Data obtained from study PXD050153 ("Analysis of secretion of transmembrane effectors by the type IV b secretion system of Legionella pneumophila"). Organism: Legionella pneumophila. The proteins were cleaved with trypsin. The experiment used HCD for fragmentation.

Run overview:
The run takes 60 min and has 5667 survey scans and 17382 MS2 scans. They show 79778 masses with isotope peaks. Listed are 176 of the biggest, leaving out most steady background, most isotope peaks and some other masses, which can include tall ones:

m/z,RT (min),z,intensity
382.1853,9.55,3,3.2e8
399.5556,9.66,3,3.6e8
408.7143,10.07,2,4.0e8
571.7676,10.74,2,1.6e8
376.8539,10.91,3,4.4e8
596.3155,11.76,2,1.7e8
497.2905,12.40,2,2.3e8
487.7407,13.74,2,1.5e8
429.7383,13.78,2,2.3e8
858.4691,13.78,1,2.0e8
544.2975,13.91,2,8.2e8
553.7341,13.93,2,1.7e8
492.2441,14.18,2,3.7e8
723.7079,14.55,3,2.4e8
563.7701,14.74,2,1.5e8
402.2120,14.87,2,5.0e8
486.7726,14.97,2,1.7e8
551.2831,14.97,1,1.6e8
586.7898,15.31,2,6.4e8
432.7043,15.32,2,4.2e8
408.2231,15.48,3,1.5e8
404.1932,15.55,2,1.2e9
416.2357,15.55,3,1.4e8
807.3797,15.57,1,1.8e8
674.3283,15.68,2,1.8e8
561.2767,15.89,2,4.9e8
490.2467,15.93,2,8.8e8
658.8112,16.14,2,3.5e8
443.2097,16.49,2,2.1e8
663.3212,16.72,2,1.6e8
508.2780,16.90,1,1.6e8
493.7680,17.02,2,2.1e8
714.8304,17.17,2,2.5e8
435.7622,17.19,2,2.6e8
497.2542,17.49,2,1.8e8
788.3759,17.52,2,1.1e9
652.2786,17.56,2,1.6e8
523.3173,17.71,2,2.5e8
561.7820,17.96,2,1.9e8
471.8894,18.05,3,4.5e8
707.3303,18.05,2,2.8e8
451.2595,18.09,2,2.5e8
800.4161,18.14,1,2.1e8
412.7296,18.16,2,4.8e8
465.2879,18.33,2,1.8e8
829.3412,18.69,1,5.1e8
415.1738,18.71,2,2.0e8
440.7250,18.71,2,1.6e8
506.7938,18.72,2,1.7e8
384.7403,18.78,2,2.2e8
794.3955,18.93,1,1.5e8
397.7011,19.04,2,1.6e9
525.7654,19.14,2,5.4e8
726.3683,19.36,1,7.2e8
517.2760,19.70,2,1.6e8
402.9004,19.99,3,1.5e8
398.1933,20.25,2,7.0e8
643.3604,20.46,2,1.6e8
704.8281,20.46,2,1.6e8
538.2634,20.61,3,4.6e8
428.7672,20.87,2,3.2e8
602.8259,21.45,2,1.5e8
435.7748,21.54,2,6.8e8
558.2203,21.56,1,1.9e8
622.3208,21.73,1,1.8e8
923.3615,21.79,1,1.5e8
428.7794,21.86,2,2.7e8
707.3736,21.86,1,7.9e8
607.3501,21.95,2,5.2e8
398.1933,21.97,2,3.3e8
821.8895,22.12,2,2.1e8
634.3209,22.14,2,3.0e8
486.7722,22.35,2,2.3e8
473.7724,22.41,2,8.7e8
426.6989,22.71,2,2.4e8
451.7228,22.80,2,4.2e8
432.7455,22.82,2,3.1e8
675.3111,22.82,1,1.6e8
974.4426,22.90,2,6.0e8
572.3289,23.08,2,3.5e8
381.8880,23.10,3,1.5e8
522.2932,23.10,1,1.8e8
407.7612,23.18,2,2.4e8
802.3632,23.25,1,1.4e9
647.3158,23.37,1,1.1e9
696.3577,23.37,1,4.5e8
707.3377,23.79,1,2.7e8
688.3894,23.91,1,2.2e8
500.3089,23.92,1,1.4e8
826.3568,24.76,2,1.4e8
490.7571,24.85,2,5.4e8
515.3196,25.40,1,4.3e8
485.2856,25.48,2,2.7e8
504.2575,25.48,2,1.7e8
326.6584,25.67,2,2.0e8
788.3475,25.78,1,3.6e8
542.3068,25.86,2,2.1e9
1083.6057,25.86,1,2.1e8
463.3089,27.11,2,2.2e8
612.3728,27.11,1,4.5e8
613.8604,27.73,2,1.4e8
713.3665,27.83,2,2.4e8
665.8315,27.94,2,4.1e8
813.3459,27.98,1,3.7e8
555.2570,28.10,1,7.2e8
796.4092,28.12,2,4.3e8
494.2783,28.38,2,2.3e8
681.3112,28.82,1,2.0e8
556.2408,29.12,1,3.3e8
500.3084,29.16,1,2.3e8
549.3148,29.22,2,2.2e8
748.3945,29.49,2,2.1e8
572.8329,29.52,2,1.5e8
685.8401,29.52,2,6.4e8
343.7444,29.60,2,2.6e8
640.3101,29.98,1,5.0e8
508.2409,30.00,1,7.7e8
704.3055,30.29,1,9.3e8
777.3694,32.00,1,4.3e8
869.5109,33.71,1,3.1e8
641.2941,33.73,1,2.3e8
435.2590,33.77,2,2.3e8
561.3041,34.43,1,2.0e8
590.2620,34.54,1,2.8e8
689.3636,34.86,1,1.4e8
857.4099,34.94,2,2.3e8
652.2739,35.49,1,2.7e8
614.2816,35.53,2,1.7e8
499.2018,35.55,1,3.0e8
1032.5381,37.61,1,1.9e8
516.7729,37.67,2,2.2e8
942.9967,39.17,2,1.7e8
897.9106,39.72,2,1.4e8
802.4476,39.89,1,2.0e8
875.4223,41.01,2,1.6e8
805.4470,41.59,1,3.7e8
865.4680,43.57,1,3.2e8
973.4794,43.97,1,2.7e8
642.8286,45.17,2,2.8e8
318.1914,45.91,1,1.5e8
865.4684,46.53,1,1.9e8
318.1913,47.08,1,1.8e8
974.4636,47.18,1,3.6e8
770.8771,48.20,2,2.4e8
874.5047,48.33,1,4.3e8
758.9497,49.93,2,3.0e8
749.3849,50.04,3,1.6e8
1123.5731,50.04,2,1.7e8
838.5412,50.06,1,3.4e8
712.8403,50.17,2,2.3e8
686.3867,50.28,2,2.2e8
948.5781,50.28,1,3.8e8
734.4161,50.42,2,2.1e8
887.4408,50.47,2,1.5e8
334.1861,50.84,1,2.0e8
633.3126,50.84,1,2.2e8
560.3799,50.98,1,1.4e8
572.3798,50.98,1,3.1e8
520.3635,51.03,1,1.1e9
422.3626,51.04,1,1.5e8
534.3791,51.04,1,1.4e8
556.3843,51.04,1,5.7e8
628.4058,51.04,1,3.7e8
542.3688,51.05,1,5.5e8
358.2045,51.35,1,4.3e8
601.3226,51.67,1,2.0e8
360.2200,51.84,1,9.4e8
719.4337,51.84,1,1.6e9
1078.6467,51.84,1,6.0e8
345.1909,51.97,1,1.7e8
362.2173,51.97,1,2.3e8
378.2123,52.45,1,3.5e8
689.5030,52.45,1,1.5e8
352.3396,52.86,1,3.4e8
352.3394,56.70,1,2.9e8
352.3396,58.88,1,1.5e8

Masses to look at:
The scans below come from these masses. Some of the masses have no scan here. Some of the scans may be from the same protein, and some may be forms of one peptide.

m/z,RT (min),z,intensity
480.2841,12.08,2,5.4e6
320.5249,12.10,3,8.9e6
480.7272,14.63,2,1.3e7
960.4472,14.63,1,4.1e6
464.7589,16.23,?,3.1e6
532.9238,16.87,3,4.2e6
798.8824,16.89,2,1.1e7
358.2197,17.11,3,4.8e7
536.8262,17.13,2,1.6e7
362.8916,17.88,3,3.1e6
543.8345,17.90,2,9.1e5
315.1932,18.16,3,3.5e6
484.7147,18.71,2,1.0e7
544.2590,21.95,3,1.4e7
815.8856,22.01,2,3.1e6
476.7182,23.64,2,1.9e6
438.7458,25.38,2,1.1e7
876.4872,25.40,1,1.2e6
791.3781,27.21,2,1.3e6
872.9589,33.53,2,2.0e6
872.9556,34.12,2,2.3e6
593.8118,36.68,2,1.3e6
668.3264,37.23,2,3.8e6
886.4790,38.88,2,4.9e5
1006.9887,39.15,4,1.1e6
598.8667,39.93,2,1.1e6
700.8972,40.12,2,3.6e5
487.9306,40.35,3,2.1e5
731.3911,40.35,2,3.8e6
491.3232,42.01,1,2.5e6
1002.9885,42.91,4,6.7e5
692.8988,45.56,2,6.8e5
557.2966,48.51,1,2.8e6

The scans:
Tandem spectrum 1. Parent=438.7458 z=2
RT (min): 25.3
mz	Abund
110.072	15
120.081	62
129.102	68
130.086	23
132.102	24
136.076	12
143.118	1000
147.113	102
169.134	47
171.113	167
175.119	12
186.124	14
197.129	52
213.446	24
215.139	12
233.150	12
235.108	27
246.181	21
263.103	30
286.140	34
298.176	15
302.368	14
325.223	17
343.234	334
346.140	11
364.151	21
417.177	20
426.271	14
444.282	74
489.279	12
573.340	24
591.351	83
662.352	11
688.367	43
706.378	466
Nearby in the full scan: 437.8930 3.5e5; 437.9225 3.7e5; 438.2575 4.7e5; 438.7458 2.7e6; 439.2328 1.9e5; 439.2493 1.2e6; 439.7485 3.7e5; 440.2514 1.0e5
Identified fragments:
a2: 143.12
y6: 706.38
y3: 343.23
b2: 171.11
y1: 147.11
y5: 591.35
y4: 444.28
y1-H2O: 129.10
F immonium: 120.08
PV internal: 197.13
PV-CO internal: 169.13
y6-H2O: 688.37
b3: 286.14
DF internal: 263.10
DF-CO internal: 235.11
y5-H2O: 573.34
y1-NH3: 130.09
DFT internal: 364.15
y2: 246.18
y3-H2O: 325.22
TPV internal: 298.18
y4-H2O: 426.27
DFT-H2O internal: 346.14
Likeliest peptide: GIDFTPVK
Probability correct: 0.99
Alternatives: none in contention

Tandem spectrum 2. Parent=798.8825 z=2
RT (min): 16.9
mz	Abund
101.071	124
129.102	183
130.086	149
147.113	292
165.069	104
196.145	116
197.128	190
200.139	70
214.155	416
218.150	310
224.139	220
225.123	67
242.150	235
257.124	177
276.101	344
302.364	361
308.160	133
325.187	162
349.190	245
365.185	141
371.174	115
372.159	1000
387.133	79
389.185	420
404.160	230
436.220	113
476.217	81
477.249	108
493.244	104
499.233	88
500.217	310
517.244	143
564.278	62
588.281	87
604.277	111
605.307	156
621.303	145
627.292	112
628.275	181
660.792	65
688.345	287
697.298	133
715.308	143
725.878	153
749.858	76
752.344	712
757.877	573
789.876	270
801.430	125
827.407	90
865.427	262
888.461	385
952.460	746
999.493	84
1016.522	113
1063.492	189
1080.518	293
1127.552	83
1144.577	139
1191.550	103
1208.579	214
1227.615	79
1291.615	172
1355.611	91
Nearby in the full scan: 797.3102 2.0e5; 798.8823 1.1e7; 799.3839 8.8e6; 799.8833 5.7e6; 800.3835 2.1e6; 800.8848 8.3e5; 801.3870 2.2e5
Identified fragments:
b3-NH3: 372.16
y8: 952.46
y6: 752.34
b3: 389.19
a2: 214.16
y8-CH4SO: 888.46
M(+15.99)Q internal: 276.10
y2: 218.15
b4-NH3: 500.22
y9: 1080.52
y1: 147.11
y6-CH4SO: 688.35
p-H2O 2+: 789.88
y7: 865.43
b2: 242.15
M(+15.99)QQ internal: 404.16
b2-H2O: 224.14
y10: 1208.58
y9-NH3: 1063.49
y1-H2O: 129.10
b5-NH3: 628.28
QQ internal: 257.12
y11-CH4SO: 1291.62
b3-CH4SO: 325.19
y1-NH3: 130.09
y5: 621.30
b4: 517.24
b6-NH3: 715.31
y3: 365.19
y10-CH4SO: 1144.58
y7-CH4SO: 801.43
a1: 101.07
b3-H2O: 371.17
y9-CH4SO: 1016.52
b5-H2O: 627.29
y5-NH3: 604.28
y4: 493.24
y10-NH3: 1191.55
y11: 1355.61
b7-H2O: 827.41
b4-H2O: 499.23
y4-NH3: 476.22
y2-H2O: 200.14
b2-NH3: 225.12
Likeliest peptide: QLM(+15.99)QQSIMQQM(+15.99)AK
Probability correct: 0.90
Alternatives: QLM(+15.99)QQSIM(+15.99)QQMAK - 0.05
Same sequence; the site is what is uncertain.

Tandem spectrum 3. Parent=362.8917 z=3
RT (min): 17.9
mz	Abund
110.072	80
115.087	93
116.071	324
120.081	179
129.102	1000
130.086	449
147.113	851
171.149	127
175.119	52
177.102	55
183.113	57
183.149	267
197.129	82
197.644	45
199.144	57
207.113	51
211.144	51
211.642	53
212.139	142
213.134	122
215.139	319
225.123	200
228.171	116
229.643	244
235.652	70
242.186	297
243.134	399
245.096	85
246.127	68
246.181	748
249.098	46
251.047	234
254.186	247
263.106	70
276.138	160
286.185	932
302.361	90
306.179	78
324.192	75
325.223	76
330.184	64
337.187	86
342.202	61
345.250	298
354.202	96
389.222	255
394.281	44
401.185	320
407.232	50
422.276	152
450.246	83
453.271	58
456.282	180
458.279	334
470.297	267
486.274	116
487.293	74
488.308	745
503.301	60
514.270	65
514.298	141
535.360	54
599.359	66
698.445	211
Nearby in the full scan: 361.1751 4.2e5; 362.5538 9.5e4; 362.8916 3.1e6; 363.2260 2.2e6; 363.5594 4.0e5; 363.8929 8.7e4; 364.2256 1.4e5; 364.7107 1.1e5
Identified fragments:
y1-H2O: 129.10
y1: 147.11
y2: 246.18
y4: 488.31
y1-NH3: 130.09
a4: 458.28
y3: 345.25
b2: 242.19
y4-H2O: 470.30
b3: 389.22
y6: 698.45
b4-CH4SO: 422.28
b4: 486.27
y2-H2O: 228.17
PIE(+14.02) internal: 354.20
b3-CH4SO: 325.22
E(+14.02)VV-H2O internal: 324.19
y8 2+: 487.29
y4-H2O 2+: 235.65
b5: 599.36
E(+14.02)VV internal: 342.20
PIE(+14.02)V internal: 453.27
b5-CH4SO: 535.36
Likeliest peptide: LKM(+15.99)PIE(+14.02)VVK
Probability correct: 0.90
Alternatives: none in contention

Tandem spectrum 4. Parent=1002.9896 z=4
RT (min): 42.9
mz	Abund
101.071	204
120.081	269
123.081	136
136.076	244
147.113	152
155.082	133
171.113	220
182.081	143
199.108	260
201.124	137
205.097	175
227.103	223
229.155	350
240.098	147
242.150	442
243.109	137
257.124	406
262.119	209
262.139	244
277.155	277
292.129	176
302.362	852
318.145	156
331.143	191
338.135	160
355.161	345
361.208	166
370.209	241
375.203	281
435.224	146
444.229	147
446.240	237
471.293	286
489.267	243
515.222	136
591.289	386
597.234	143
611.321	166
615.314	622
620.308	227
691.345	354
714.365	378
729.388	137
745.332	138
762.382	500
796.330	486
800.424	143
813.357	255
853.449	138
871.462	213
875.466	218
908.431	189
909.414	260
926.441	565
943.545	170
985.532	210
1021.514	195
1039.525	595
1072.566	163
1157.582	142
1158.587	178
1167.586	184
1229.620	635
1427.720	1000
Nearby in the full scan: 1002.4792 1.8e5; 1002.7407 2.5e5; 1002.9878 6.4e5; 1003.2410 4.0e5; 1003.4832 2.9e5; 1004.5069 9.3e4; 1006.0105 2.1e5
Identified fragments:
y13: 1427.72
y11: 1229.62
y11 2+: 615.31
b9: 1039.53
b8: 926.44
y7: 762.38
b7-NH3: 796.33
IQ internal: 242.15
QQ internal: 257.12
y13 2+: 714.37
y6: 691.35
b3: 355.16
PT internal: 199.11
b8-NH3: 909.41
b7: 813.36
y2: 262.14
y4: 489.27
IQQ internal: 370.21
y5: 620.31
PE internal: 227.10
PT-CO internal: 171.11
y8: 875.47
a1: 101.07
b9-H2O: 1021.51
AMQ internal: 331.14
b8-H2O: 908.43
b10: 1167.59
y3: 361.21
b3-NH3: 338.14
y1: 147.11
b5-NH3: 597.23
QN internal: 243.11
Likeliest peptide: QPEMQQALIQQLQNSQGQSNQAEPTPEQIAAMQVDK isolated at M+2
Probability correct: 0.80
Alternatives: none of these - 0.20

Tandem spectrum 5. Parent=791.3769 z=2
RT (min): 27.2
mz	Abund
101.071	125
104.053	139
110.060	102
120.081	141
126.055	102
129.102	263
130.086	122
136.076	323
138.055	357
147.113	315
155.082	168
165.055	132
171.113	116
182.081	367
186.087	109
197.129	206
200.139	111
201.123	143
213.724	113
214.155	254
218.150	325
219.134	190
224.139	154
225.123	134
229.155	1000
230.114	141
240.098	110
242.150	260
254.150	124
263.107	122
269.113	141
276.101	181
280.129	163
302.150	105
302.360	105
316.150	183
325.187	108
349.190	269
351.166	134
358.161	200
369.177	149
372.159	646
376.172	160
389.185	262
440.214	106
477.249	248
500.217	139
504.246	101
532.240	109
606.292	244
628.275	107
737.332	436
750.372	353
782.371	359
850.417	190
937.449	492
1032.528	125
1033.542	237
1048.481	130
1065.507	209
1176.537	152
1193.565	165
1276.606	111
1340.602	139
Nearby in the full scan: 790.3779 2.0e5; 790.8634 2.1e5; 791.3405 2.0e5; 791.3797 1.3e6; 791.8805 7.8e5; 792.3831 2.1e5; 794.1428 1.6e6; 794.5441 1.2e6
Relative to scan 2, this peptide measures about 15.01 Da lighter. Shared peaks include that scan's b2, b3, y1 and y2. Shifted by that mass: scan 2's y5 to 606.29, y6 to 737.33, y7 to 850.42, y8 to 937.45, y9 to 1065.51.
Identified fragments:
b3-NH3: 372.16
y8: 937.45
y6: 737.33
p-H2O 2+: 782.37
y2: 218.15
y1: 147.11
y3: 349.19
y1-H2O: 129.10
b3: 389.19
b2: 242.15
a2: 214.16
y4: 477.25
y5: 606.29
y9: 1065.51
y7: 850.42
M(+15.99)Q internal: 276.10
y10: 1193.57
b2-H2O: 224.14
y10-NH3: 1176.54
y2-NH3: 201.12
y11: 1340.60
M immonium: 104.05
b4-NH3: 500.22
b2-NH3: 225.12
y9-NH3: 1048.48
a1: 101.07
y1-NH3: 130.09
y11-CH4SO: 1276.61
y2-H2O: 200.14
b3-CH4SO: 325.19
b5-NH3: 628.28
Likeliest peptide: QLM(+15.99)QQSIMQ(+0.98)QMAK
Probability correct: 0.95
Alternatives: none in contention

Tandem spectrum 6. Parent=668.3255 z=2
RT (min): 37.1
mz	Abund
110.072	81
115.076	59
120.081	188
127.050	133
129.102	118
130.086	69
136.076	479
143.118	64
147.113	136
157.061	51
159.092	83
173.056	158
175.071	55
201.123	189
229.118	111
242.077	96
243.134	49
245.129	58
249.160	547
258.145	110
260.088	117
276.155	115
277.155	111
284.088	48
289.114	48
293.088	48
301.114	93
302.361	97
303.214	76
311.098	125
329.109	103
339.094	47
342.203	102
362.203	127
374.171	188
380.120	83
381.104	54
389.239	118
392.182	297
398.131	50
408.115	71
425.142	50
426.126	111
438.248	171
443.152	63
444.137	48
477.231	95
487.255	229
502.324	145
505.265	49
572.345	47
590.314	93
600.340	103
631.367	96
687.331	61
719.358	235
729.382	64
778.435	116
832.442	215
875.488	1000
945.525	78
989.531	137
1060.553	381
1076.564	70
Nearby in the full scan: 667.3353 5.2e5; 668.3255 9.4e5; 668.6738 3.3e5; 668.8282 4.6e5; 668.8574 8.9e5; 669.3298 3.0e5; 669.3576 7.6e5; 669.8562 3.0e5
Identified fragments:
y7: 875.49
PFEL internal: 487.26
PFE internal: 374.17
F immonium: 120.08
y7 2+: 438.25
b2: 173.06
y4: 502.32
y8: 989.53
y1: 147.11
y3: 389.24
y1-H2O: 129.10
b3: 260.09
y6: 778.44
y2: 276.16
y2-H2O: 258.15
PFELI internal: 600.34
b4-H2O: 329.11
y5: 631.37
b3-H2O: 242.08
y9: 1076.56
y1-NH3: 130.09
PFELIQ(+0.98) internal: 729.38
b5-H2O: 443.15
SSN internal: 289.11
b5-NH3: 444.14
Likeliest peptide: GDSSNPFELIQ(+0.98)K
Probability correct: 0.99
Alternatives: none in contention

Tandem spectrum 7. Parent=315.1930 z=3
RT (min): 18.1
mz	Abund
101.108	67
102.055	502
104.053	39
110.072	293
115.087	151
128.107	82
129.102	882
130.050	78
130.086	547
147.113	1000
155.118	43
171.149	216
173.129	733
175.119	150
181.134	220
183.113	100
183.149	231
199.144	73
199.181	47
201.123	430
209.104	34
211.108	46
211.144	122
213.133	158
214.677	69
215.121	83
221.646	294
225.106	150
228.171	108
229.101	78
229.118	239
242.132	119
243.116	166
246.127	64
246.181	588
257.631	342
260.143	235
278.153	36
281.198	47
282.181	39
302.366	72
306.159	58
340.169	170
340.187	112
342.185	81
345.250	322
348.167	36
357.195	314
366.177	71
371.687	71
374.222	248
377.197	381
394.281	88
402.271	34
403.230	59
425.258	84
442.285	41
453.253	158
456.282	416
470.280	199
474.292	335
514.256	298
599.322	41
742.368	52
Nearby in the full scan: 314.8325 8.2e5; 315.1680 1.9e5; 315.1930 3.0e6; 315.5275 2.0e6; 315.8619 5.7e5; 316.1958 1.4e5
Relative to scan 3, this peptide measures about 143.10 Da lighter. Recurring here: that scan's y1, y2 and y3.
Identified fragments:
y1: 147.11
y1-H2O: 129.10
y3 2+: 173.13
y2: 246.18
y1-NH3: 130.09
E immonium: 102.06
EV-CO internal: 201.12
y4-H2O: 456.28
y4: 474.29
y3: 345.25
b3: 357.20
EV internal: 229.12
b2: 260.14
PI-CO internal: 183.15
VV-CO internal: 171.15
b4: 470.28
b3-NH3: 340.17
b2-NH3: 243.12
b4-NH3: 453.25
PI internal: 211.14
b2-H2O: 242.13
PIE internal: 340.19
y2-H2O: 228.17
MPI internal: 342.19
MP internal: 229.10
VV internal: 199.14
a1: 101.11
EV-H2O internal: 211.11
a4: 442.29
b5: 599.32
M immonium: 104.05
Likeliest peptide: KMPIEVVK
Probability correct: 0.99
Alternatives: none in contention

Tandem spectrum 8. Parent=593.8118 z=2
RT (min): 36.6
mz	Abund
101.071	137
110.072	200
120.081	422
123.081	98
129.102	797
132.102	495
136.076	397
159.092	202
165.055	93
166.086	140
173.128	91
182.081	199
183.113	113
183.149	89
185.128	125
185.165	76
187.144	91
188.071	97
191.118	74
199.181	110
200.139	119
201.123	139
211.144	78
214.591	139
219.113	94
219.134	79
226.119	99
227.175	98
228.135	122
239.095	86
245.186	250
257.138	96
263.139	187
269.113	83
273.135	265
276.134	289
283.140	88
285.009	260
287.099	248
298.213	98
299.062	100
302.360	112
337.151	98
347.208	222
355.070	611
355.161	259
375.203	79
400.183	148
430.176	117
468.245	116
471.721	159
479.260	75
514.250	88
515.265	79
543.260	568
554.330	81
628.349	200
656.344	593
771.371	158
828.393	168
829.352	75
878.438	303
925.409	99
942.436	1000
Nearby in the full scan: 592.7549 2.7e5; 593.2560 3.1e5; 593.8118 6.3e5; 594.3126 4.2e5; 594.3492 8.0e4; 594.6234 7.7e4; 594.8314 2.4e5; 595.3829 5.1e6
Identified fragments:
b9: 942.44
b6: 656.34
b5: 543.26
y1: 132.10
b9-CH4SO: 878.44
y2: 245.19
DGN internal: 287.10
a6: 628.35
b8: 828.39
b7: 771.37
IDGN internal: 400.18
Q immonium: 101.07
PQGM(+15.99) internal: 430.18
b9-NH3: 925.41
y2-H2O: 227.18
a2: 183.15
y5-NH3: 514.25
PQG internal: 283.14
a5: 515.27
b2: 211.14
b5-CH4SO: 479.26
Likeliest peptide: LPQGM(+15.99)IDGNLL
Probability correct: 0.99
Alternatives: none in contention

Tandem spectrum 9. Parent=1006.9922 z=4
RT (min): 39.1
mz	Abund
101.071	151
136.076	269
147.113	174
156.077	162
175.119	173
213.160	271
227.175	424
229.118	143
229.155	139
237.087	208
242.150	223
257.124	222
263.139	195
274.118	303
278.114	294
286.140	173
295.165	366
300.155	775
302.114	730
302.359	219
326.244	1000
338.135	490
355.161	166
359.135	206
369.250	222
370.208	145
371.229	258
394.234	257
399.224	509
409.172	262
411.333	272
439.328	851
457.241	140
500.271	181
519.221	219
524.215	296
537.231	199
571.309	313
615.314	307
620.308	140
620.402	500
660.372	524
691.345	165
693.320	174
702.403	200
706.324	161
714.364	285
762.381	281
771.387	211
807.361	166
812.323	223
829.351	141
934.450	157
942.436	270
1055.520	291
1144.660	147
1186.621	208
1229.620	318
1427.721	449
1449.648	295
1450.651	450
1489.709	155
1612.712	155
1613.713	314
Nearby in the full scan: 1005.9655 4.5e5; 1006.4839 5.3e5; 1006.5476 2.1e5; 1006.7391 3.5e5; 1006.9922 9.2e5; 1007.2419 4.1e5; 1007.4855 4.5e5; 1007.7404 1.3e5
Identified fragments:
b3-NH3: 338.14
y13: 1427.72
y11: 1229.62
y11 2+: 615.31
b9: 1055.52
y13 2+: 714.36
y7: 762.38
b8: 942.44
b7-NH3: 812.32
y1: 147.11
b3: 355.16
y6: 691.35
a1: 101.07
IQQ internal: 370.21
b7: 829.35
y5: 620.31
Likeliest peptide: QPEM(+15.99)QQALIQQLQNSQGQSNQAEPTPEQIAAMQVDK isolated at M+2
Probability correct: 0.80
Alternatives: none of these - 0.20

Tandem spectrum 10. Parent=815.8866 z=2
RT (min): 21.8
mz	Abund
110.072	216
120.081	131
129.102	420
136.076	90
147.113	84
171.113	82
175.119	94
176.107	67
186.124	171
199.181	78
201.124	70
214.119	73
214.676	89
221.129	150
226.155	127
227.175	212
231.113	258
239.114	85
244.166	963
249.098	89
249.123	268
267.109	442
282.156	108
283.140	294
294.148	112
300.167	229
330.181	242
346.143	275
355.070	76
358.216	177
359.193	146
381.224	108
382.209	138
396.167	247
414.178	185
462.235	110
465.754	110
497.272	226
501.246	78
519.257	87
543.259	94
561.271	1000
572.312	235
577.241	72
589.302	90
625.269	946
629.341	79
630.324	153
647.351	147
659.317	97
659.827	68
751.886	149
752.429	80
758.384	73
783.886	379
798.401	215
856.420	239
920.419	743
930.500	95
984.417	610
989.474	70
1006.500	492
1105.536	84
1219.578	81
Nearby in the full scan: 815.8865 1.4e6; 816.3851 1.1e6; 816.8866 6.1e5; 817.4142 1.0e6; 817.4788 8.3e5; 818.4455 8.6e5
Identified fragments:
y5-CH4SO: 561.27
y5: 625.27
y8-CH4SO: 920.42
y8: 984.42
b9: 1006.50
y1-H2O: 129.10
p-CH4SO 2+: 783.89
b2: 249.12
b2-H2O: 231.11
b3-H2O: 330.18
NGK internal: 300.17
b6-NH3: 630.32
a2: 221.13
b6: 647.35
F immonium: 120.08
y2: 294.15
b4: 462.24
b5: 519.26
y1: 147.11
y10-CH4SO: 1105.54
y11-CH4SO: 1219.58
b6-H2O: 629.34
b5-H2O: 501.25
b9-NH3: 989.47
Likeliest peptide: FTVNGKPFDPSM(+15.99)M(+15.99)K
Probability correct: 0.99
Alternatives: none in contention

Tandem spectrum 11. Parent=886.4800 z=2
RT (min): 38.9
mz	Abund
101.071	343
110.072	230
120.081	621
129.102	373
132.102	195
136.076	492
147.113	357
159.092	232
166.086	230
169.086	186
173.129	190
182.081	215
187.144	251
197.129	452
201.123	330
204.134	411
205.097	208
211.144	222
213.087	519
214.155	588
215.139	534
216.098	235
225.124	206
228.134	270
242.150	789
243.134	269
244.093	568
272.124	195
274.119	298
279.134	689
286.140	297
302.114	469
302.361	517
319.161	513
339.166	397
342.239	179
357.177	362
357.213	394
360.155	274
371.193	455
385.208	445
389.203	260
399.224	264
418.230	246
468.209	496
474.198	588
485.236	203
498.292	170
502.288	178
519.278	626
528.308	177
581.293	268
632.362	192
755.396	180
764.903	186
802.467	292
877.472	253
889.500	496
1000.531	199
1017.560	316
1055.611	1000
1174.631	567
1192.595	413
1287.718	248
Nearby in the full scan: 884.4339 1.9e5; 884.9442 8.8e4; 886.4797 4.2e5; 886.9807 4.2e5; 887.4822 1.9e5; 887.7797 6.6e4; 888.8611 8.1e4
Identified fragments: none
Likeliest peptide: not identified

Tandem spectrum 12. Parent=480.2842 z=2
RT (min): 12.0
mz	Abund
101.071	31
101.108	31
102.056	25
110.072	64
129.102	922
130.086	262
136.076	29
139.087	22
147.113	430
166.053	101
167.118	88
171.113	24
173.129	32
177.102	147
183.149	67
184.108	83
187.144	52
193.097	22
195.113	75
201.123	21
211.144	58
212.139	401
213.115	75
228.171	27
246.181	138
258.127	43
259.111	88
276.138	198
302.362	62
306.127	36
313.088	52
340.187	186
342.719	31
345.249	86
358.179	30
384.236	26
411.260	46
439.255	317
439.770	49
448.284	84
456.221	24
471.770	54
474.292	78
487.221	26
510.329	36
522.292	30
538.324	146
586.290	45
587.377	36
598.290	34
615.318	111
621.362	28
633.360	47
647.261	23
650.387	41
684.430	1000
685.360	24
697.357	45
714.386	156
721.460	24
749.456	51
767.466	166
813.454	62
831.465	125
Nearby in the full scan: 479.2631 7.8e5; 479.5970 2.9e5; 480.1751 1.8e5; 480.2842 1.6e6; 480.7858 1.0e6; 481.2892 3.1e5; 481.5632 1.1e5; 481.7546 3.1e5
Against scan 7, this peptide measures about 16.00 Da heavier. The peaks in common include that scan's y1, y2, y3 and y4. Shifted by that mass: that scan's b2 to 276.14, b5 to 615.32.
Identified fragments:
y6: 684.43
y1-H2O: 129.10
y1: 147.11
b2-CH4SO: 212.14
PIEV internal: 439.26
y1-NH3: 130.09
b2: 276.14
PIE internal: 340.19
y7-CH4SO: 767.47
b6: 714.39
PIEVV internal: 538.32
y2: 246.18
y7: 831.47
b5: 615.32
b2-NH3: 259.11
y3: 345.25
p-CH4SO 2+: 448.28
y4: 474.29
PI-CO internal: 183.15
b7: 813.45
PI internal: 211.14
p-NH3 2+: 471.77
b7-CH4SO: 749.46
b6-NH3: 697.36
b2-H2O: 258.13
b6-CH4SO: 650.39
y5: 587.38
b5-NH3: 598.29
a1: 101.11
y6 2+: 342.72
M(+15.99)PI internal: 358.18
y2-H2O: 228.17
M(+15.99)PIE internal: 487.22
E immonium: 102.06
Likeliest peptide: KM(+15.99)PIEVVK
Probability correct: 0.99
Alternatives: none in contention

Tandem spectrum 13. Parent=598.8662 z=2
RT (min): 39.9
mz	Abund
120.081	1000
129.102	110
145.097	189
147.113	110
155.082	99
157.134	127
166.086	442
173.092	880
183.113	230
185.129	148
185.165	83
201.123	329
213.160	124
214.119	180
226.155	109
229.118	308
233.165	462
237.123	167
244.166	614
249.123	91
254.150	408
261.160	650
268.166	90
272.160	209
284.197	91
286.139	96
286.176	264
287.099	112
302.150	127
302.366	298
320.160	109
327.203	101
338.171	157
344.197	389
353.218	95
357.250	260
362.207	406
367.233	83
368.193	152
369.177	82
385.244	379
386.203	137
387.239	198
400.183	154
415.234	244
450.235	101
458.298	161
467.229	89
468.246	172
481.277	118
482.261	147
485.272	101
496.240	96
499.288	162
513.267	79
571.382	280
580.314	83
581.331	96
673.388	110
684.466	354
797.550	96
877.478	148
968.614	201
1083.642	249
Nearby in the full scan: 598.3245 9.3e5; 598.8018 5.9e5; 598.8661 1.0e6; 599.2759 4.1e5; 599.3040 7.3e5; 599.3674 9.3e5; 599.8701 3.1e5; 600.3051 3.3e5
Identified fragments:
y2: 244.17
y6: 684.47
a2: 201.12
b2: 229.12
y5: 571.38
y3: 357.25
y10: 1083.64
y9: 968.61
y4: 458.30
b4: 400.18
DGN internal: 287.10
y1-H2O: 129.10
y1: 147.11
y2-H2O: 226.16
a5: 485.27
b5-NH3: 496.24
y7: 797.55
b3: 286.14
b5: 513.27
Likeliest peptide: IDGNLLITLPK
Probability correct: 0.99
Alternatives: none in contention

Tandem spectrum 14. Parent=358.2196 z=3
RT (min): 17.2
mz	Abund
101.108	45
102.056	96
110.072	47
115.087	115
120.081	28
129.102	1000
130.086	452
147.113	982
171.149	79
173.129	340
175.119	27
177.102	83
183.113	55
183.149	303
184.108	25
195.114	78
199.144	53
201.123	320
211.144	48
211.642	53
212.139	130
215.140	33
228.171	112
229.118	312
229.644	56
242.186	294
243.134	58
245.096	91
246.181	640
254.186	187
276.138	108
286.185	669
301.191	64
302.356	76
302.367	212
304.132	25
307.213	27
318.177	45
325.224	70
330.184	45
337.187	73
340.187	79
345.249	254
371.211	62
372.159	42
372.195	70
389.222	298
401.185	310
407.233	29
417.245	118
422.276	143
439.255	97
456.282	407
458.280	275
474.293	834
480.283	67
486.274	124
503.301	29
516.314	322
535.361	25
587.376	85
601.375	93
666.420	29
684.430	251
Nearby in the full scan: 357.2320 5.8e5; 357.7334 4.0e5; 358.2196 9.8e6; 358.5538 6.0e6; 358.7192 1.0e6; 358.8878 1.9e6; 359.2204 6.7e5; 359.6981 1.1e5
Compared with scan 3, the neutral mass is about 14.02 Da lighter. Recurring here: scan 3's b2, b3, b4, y1, y2 and y3. Shifted by that mass, divided by the ion's charge: that scan's y4 to 474.29, y6 to 684.43, y8 2+ to 480.28.
Identified fragments:
y1-H2O: 129.10
y1: 147.11
y4: 474.29
y2: 246.18
y1-NH3: 130.09
y4-H2O: 456.28
y3 2+: 173.13
EV-CO internal: 201.12
EV internal: 229.12
PI-CO internal: 183.15
b3: 389.22
b2: 242.19
a4: 458.28
y3: 345.25
y6: 684.43
b4-CH4SO: 422.28
b4: 486.27
y2-H2O: 228.17
KM(+15.99) internal: 276.14
PIEV internal: 439.26
E immonium: 102.06
M(+15.99)P internal: 245.10
y5: 587.38
PIE internal: 340.19
VV-CO internal: 171.15
b3 2+: 195.11
b3-CH4SO: 325.22
b3-NH3: 372.20
y8 2+: 480.28
b3-H2O: 371.21
IE internal: 243.13
VV internal: 199.14
PI internal: 211.14
K immonium: 101.11
IE-CO internal: 215.14
y6-H2O: 666.42
y7-H2O 2+: 407.23
b5-CH4SO: 535.36
Likeliest peptide: LKM(+15.99)PIEVVK
Probability correct: 0.99
Alternatives: none in contention

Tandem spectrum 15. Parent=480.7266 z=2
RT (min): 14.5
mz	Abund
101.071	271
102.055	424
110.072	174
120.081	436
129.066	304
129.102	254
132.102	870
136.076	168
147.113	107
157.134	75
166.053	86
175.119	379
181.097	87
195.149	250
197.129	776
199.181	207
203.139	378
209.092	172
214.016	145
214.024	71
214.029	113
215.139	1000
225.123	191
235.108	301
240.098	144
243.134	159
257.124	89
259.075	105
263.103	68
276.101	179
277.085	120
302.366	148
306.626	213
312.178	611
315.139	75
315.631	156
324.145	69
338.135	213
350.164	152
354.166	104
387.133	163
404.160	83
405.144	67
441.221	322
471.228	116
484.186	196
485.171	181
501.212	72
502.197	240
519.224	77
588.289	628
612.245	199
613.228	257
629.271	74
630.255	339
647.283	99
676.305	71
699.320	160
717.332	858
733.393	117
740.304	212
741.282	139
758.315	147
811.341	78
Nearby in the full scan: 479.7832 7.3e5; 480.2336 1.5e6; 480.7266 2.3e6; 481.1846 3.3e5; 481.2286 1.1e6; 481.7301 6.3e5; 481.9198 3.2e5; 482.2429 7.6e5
Identified fragments:
y1: 132.10
E immonium: 102.06
y2: 203.14
b5: 630.26
a1: 101.07
b5-NH3: 613.23
b4: 502.20
b3-NH3: 338.14
b6-H2O: 740.30
b5-H2O: 612.25
b4-H2O: 484.19
b4-NH3: 485.17
b2-NH3: 209.09
EM(+15.99)Q-H2O internal: 387.13
b6: 758.32
b6-NH3: 741.28
M(+15.99)QQ internal: 404.16
b7-H2O: 811.34
EM(+15.99)Q internal: 405.14
Likeliest peptide: QPEM(+15.99)QQAL
Probability correct: 0.99
Alternatives: none in contention

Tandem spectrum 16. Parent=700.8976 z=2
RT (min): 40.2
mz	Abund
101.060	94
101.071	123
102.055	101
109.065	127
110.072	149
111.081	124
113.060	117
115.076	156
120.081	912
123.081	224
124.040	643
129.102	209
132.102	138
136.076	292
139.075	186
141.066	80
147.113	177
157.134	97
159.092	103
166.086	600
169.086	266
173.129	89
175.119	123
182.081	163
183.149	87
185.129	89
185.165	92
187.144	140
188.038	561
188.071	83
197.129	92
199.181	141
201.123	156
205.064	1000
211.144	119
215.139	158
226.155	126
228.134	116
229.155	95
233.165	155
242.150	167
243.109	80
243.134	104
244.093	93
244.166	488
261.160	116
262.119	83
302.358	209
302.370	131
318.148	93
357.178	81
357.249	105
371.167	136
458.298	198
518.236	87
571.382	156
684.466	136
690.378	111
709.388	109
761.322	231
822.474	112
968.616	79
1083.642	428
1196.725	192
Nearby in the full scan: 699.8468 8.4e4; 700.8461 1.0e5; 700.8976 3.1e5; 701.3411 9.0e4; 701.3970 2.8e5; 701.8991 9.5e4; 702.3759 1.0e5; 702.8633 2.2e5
Compared with scan 13, the neutral mass is about 204.06 Da heavier. The peaks in common include that scan's y1, y2, y3, y4, y5, y6, y9 and y10.
Identified fragments:
b2: 205.06
y2: 244.17
y10: 1083.64
y1-H2O: 129.10
y4: 458.30
y11: 1196.73
y1: 147.11
y5: 571.38
y6: 684.47
y2-H2O: 226.16
y3: 357.25
b3: 318.15
b2-CH4SO: 141.07
y9: 968.62
Likeliest peptide: GM(+15.99)IDGNLLITLPK
Probability correct: 0.99
Alternatives: none in contention

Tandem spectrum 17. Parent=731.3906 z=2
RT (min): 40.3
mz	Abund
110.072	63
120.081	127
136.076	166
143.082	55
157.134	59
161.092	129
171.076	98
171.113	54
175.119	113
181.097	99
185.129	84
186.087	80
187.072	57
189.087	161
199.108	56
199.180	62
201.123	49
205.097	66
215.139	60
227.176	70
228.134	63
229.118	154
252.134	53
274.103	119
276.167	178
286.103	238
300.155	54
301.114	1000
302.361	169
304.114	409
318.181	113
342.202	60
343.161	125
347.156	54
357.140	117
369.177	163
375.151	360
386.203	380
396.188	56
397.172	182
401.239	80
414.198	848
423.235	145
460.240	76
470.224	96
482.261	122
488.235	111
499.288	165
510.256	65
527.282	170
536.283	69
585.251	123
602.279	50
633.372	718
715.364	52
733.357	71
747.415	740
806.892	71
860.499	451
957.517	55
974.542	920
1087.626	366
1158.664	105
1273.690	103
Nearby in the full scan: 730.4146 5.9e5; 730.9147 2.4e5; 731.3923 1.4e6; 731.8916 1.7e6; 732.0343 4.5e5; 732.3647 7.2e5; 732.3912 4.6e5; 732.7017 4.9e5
Identified fragments:
y8: 974.54
DALN internal: 414.20
y6: 747.42
y5: 633.37
y7: 860.50
b3: 304.11
y9: 1087.63
b4: 375.15
b3-H2O: 286.10
y2: 276.17
b2: 189.09
y3: 423.24
a2: 161.09
F immonium: 120.08
b6-NH3: 585.25
SDA internal: 274.10
b4-H2O: 357.14
y1: 175.12
b5: 488.24
y10: 1158.66
y11: 1273.69
b2-H2O: 171.08
b5-H2O: 470.22
AL internal: 185.13
a5: 460.24
LN internal: 228.13
AL-CO internal: 157.13
DA internal: 187.07
y8-NH3: 957.52
a4: 347.16
DAL internal: 300.16
b7: 715.36
b6: 602.28
Likeliest peptide: TSDALNLNPLFTR
Probability correct: 0.99
Alternatives: none in contention

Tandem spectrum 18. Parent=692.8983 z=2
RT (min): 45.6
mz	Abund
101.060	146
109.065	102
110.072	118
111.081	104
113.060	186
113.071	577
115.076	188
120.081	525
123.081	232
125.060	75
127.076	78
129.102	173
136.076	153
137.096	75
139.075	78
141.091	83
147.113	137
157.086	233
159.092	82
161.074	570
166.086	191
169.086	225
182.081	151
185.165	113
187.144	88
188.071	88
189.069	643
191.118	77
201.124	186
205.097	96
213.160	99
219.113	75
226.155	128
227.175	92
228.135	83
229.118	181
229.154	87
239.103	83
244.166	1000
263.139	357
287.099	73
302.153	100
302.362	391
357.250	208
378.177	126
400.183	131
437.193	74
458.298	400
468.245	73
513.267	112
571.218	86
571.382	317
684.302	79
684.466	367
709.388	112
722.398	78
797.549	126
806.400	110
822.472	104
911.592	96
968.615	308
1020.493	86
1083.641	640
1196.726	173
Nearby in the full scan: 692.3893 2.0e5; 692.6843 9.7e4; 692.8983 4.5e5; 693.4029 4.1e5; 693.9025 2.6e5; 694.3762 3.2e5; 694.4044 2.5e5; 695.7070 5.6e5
Relative to scan 16, the neutral mass is about 16.00 Da lighter. The peaks in common include that scan's y2, y3, y4, y5, y6, y9, y10 and y11. Shifted by that mass: scan 16's b2 to 189.07, b3 to 302.15.
Identified fragments:
y2: 244.17
b2: 189.07
y10: 1083.64
a2: 161.07
y4: 458.30
y6: 684.47
y5: 571.38
y9: 968.62
y3: 357.25
ID-CO internal: 201.12
ID internal: 229.12
y11: 1196.73
y1-H2O: 129.10
y1: 147.11
IDGN internal: 400.18
y2-H2O: 226.16
y7: 797.55
b3: 302.15
y8: 911.59
LL internal: 227.18
b6-NH3: 571.22
NL internal: 228.14
b7-NH3: 684.30
DGN internal: 287.10
Likeliest peptide: GMIDGNLLITLPK
Probability correct: 0.99
Alternatives: none in contention

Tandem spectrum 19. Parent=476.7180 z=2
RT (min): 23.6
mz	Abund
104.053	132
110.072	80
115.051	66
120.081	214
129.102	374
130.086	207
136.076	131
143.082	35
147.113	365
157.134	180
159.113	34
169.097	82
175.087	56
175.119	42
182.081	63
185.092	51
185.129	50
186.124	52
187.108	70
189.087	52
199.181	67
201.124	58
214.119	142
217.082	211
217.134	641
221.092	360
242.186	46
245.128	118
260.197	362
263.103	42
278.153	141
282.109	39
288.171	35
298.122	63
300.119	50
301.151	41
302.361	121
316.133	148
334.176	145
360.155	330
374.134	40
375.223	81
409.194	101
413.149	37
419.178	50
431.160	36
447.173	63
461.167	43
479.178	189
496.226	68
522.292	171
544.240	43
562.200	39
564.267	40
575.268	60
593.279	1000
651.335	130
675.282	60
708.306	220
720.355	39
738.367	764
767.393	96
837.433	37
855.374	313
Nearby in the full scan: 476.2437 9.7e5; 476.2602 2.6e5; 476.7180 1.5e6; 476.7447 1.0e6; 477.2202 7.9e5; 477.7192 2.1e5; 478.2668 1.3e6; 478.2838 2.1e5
Identified fragments:
y5: 593.28
a2: 217.13
y1-H2O: 129.10
y1: 147.11
b3: 360.16
y7: 855.37
y6: 708.31
F immonium: 120.08
y1-NH3: 130.09
PSM internal: 316.13
y2: 278.15
M immonium: 104.05
b2: 245.13
y3: 409.19
y4: 496.23
PSMM internal: 447.17
PSM-H2O internal: 298.12
b6: 675.28
y5-H2O: 575.27
PS internal: 185.09
DPS internal: 300.12
b5: 544.24
FD internal: 263.10
DPS-H2O internal: 282.11
DPSM internal: 431.16
Likeliest peptide: PFDPSMMK
Probability correct: 0.99
Alternatives: none in contention

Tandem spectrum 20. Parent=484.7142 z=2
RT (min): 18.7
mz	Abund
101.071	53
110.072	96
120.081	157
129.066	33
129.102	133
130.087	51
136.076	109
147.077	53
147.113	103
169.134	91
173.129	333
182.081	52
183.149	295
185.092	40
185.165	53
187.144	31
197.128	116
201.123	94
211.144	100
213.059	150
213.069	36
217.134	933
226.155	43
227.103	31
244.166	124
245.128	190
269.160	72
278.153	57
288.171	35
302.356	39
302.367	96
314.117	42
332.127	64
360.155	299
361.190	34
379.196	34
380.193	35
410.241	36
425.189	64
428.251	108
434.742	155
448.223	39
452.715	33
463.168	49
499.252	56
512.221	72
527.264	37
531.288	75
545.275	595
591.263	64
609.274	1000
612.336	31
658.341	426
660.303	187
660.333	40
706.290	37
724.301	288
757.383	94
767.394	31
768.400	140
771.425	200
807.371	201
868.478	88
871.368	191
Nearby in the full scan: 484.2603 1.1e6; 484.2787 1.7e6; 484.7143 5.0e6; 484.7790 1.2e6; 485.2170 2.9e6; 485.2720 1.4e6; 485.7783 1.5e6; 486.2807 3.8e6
Compared with scan 19, the neutral mass is about 15.99 Da heavier. The peaks in common include that scan's b2, b3, y1 and y2. Moved by the same mass: that scan's y3 to 425.19, y4 to 512.22, y5 to 609.27, y6 to 724.30, y7 to 871.37.
Identified fragments:
y5: 609.27
a2: 217.13
y5-CH4SO: 545.28
b3: 360.16
y6: 724.30
y7-CH4SO: 807.37
y7: 871.37
b2: 245.13
y6-CH4SO: 660.30
F immonium: 120.08
y1-H2O: 129.10
y1: 147.11
y4: 512.22
PSM(+15.99) internal: 332.13
y3: 425.19
y5-H2O: 591.26
y2: 278.15
y1-NH3: 130.09
PSM(+15.99)M internal: 463.17
PSM(+15.99)-H2O internal: 314.12
PS internal: 185.09
y4-CH4SO: 448.22
y6-H2O: 706.29
y3-CH4SO: 361.19
p-CH4SO 2+: 452.72
Likeliest peptide: PFDPSM(+15.99)MK
Probability correct: 0.95
Alternatives: none in contention

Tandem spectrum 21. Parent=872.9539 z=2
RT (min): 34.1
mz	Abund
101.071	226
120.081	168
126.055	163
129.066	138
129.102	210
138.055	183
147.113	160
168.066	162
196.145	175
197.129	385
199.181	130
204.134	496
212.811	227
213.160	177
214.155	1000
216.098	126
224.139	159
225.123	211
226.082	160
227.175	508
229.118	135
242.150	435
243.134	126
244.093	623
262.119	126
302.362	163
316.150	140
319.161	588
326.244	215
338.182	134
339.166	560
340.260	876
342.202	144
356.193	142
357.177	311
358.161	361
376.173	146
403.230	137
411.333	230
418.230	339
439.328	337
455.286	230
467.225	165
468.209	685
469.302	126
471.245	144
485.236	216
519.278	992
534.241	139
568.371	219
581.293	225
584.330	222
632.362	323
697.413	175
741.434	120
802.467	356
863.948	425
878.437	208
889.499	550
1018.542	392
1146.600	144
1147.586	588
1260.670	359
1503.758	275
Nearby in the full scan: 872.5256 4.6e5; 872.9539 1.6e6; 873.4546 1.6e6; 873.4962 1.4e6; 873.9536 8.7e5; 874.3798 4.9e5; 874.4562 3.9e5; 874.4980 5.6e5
Identified fragments:
a2: 214.16
y5: 519.28
b4-NH3: 468.21
NE internal: 244.09
y3: 319.16
y11: 1147.59
b3-NH3: 339.17
y9: 889.50
LI internal: 227.18
y2: 204.13
b2: 242.15
p-H2O 2+: 863.95
y10: 1018.54
y12: 1260.67
y8: 802.47
y4: 418.23
y6: 632.36
INE internal: 357.18
y14: 1503.76
a1: 101.07
b5-NH3: 581.29
b4: 485.24
b2-NH3: 225.12
y1-H2O: 129.10
b4-H2O: 467.23
NE-H2O internal: 226.08
y1: 147.11
b2-H2O: 224.14
b3: 356.19
TVD internal: 316.15
b3-H2O: 338.18
LI-CO internal: 199.18
EL internal: 243.13
NE-CO internal: 216.10
Likeliest peptide: QINELEQ(+0.98)SGLITVDGK
Probability correct: 0.99
Alternatives: none in contention

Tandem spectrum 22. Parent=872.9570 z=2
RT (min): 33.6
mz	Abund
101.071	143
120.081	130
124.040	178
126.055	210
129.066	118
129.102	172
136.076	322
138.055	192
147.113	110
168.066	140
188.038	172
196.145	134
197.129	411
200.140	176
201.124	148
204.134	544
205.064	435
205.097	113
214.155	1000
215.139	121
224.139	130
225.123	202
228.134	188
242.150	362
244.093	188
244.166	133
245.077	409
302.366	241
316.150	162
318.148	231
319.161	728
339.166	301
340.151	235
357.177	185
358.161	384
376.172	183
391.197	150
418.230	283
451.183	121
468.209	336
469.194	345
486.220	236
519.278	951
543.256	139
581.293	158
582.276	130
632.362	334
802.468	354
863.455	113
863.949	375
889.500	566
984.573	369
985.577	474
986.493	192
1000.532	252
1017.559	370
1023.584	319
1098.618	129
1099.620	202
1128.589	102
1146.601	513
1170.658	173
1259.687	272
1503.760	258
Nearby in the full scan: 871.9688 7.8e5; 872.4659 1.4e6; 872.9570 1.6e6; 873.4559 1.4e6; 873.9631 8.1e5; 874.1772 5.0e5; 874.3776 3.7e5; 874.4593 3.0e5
The same precursor as scan 21. A modification may sit on another residue here, which would move the fragments between the two sites. Shared peaks include that scan's y2, y3, y4, y5, y6, y8, y9 and y14.
Identified fragments:
a2: 214.16
y5: 519.28
y3: 319.16
y9: 889.50
y2: 204.13
y11: 1146.60
IT-H2O internal: 197.13
N(+0.98)E internal: 245.08
IN(+0.98)E internal: 358.16
p-H2O 2+: 863.95
y10: 1017.56
b2: 242.15
y8: 802.47
b4-NH3: 469.19
b4-H2O: 468.21
y6: 632.36
b3-H2O: 339.17
y4: 418.23
y12: 1259.69
y14: 1503.76
y10-NH3: 1000.53
b4: 486.22
b3-NH3: 340.15
b2-NH3: 225.12
b3: 357.18
y1-H2O: 129.10
TVD internal: 316.15
b5-H2O: 581.29
TV internal: 201.12
a1: 101.07
b5-NH3: 582.28
b2-H2O: 224.14
IT internal: 215.14
y1: 147.11
y11-H2O: 1128.59
Likeliest peptide: QIN(+0.98)ELEQSGLITVDGK
Probability correct: 0.99
Alternatives: none in contention

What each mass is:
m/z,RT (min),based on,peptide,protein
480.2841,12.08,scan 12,KM(+15.99)PIEVVK,DUF945 domain-containing protein (A0AAN5T1A0)
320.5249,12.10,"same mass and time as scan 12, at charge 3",KM(+15.99)PIEVVK,DUF945 domain-containing protein (A0AAN5T1A0)
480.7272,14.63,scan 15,QPEM(+15.99)QQAL,DUF945 domain-containing protein (A0AAN5T1A0)
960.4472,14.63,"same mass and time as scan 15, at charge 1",QPEM(+15.99)QQAL,DUF945 domain-containing protein (A0AAN5T1A0)
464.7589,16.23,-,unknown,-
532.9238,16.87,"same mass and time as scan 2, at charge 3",QLM(+15.99)QQSIMQQM(+15.99)AK (site uncertain),DUF945 domain-containing protein (A0AAN5T1A0)
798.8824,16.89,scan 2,QLM(+15.99)QQSIMQQM(+15.99)AK (site uncertain),DUF945 domain-containing protein (A0AAN5T1A0)
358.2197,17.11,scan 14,LKM(+15.99)PIEVVK,DUF945 domain-containing protein (A0AAN5T1A0)
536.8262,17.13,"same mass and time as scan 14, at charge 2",LKM(+15.99)PIEVVK,DUF945 domain-containing protein (A0AAN5T1A0)
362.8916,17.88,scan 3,LKM(+15.99)PIE(+14.02)VVK,DUF945 domain-containing protein (A0AAN5T1A0)
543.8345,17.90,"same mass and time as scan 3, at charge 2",LKM(+15.99)PIE(+14.02)VVK,DUF945 domain-containing protein (A0AAN5T1A0)
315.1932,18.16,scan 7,KMPIEVVK,DUF945 domain-containing protein (A0AAN5T1A0)
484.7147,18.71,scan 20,PFDPSM(+15.99)MK,DUF945 domain-containing protein (A0AAN5T1A0)
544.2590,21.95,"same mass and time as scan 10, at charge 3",FTVNGKPFDPSM(+15.99)M(+15.99)K,DUF945 domain-containing protein (A0AAN5T1A0)
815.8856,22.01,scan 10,FTVNGKPFDPSM(+15.99)M(+15.99)K,DUF945 domain-containing protein (A0AAN5T1A0)
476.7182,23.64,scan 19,PFDPSMMK,DUF945 domain-containing protein (A0AAN5T1A0)
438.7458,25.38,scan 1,GIDFTPVK,DUF4381 domain-containing protein (A0AAN5PHX7)
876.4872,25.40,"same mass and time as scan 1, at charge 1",GIDFTPVK,DUF4381 domain-containing protein (A0AAN5PHX7)
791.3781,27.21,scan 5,QLM(+15.99)QQSIMQ(+0.98)QMAK,DUF945 domain-containing protein (A0AAN5T1A0)
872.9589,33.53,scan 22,QIN(+0.98)ELEQSGLITVDGK,DUF945 domain-containing protein (A0AAN5T1A0)
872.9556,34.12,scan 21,QINELEQ(+0.98)SGLITVDGK,DUF945 domain-containing protein (A0AAN5T1A0)
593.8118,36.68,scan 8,LPQGM(+15.99)IDGNLL,DUF945 domain-containing protein (A0AAN5T1A0)
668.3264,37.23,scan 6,GDSSNPFELIQ(+0.98)K,DUF945 domain-containing protein (A0AAN5T1A0)
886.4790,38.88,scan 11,unknown,-
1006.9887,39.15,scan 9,QPEM(+15.99)QQALIQQLQNSQGQSNQAEPTPEQIAAMQVDK isolated at M+2 (uncertain),"DUF945 domain-containing protein (A0AAN5T1A0), if the peptide is right"
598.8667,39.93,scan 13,IDGNLLITLPK,DUF945 domain-containing protein (A0AAN5T1A0)
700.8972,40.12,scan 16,GM(+15.99)IDGNLLITLPK,DUF945 domain-containing protein (A0AAN5T1A0)
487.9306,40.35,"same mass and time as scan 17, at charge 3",TSDALNLNPLFTR,DUF4381 domain-containing protein (A0AAN5PHX7)
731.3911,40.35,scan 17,TSDALNLNPLFTR,DUF4381 domain-containing protein (A0AAN5PHX7)
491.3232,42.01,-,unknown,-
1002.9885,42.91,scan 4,QPEMQQALIQQLQNSQGQSNQAEPTPEQIAAMQVDK isolated at M+2 (uncertain),"DUF945 domain-containing protein (A0AAN5T1A0), if the peptide is right"
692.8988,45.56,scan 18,GMIDGNLLITLPK,DUF945 domain-containing protein (A0AAN5T1A0)
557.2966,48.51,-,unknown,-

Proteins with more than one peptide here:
- Scans 1 and 17: 2 peptides of DUF4381 domain-containing protein (JBJ86_04015, A0AAN5PHX7). These scans cover residues 118-125 and 135-147 of its 161 residues.
- Scans 2, 3, 5, 6, 7, 8, 10, 12, 13, 14, 15, 16, 18, 19, 20, 21 and 22: 11 peptides of DUF945 domain-containing protein (JBJ86_08235, A0AAN5T1A0). These scans cover residues 359-386, 393-422, 451-466 and 479-492 of its 494 residues. Scans 4 and 9 may belong here too.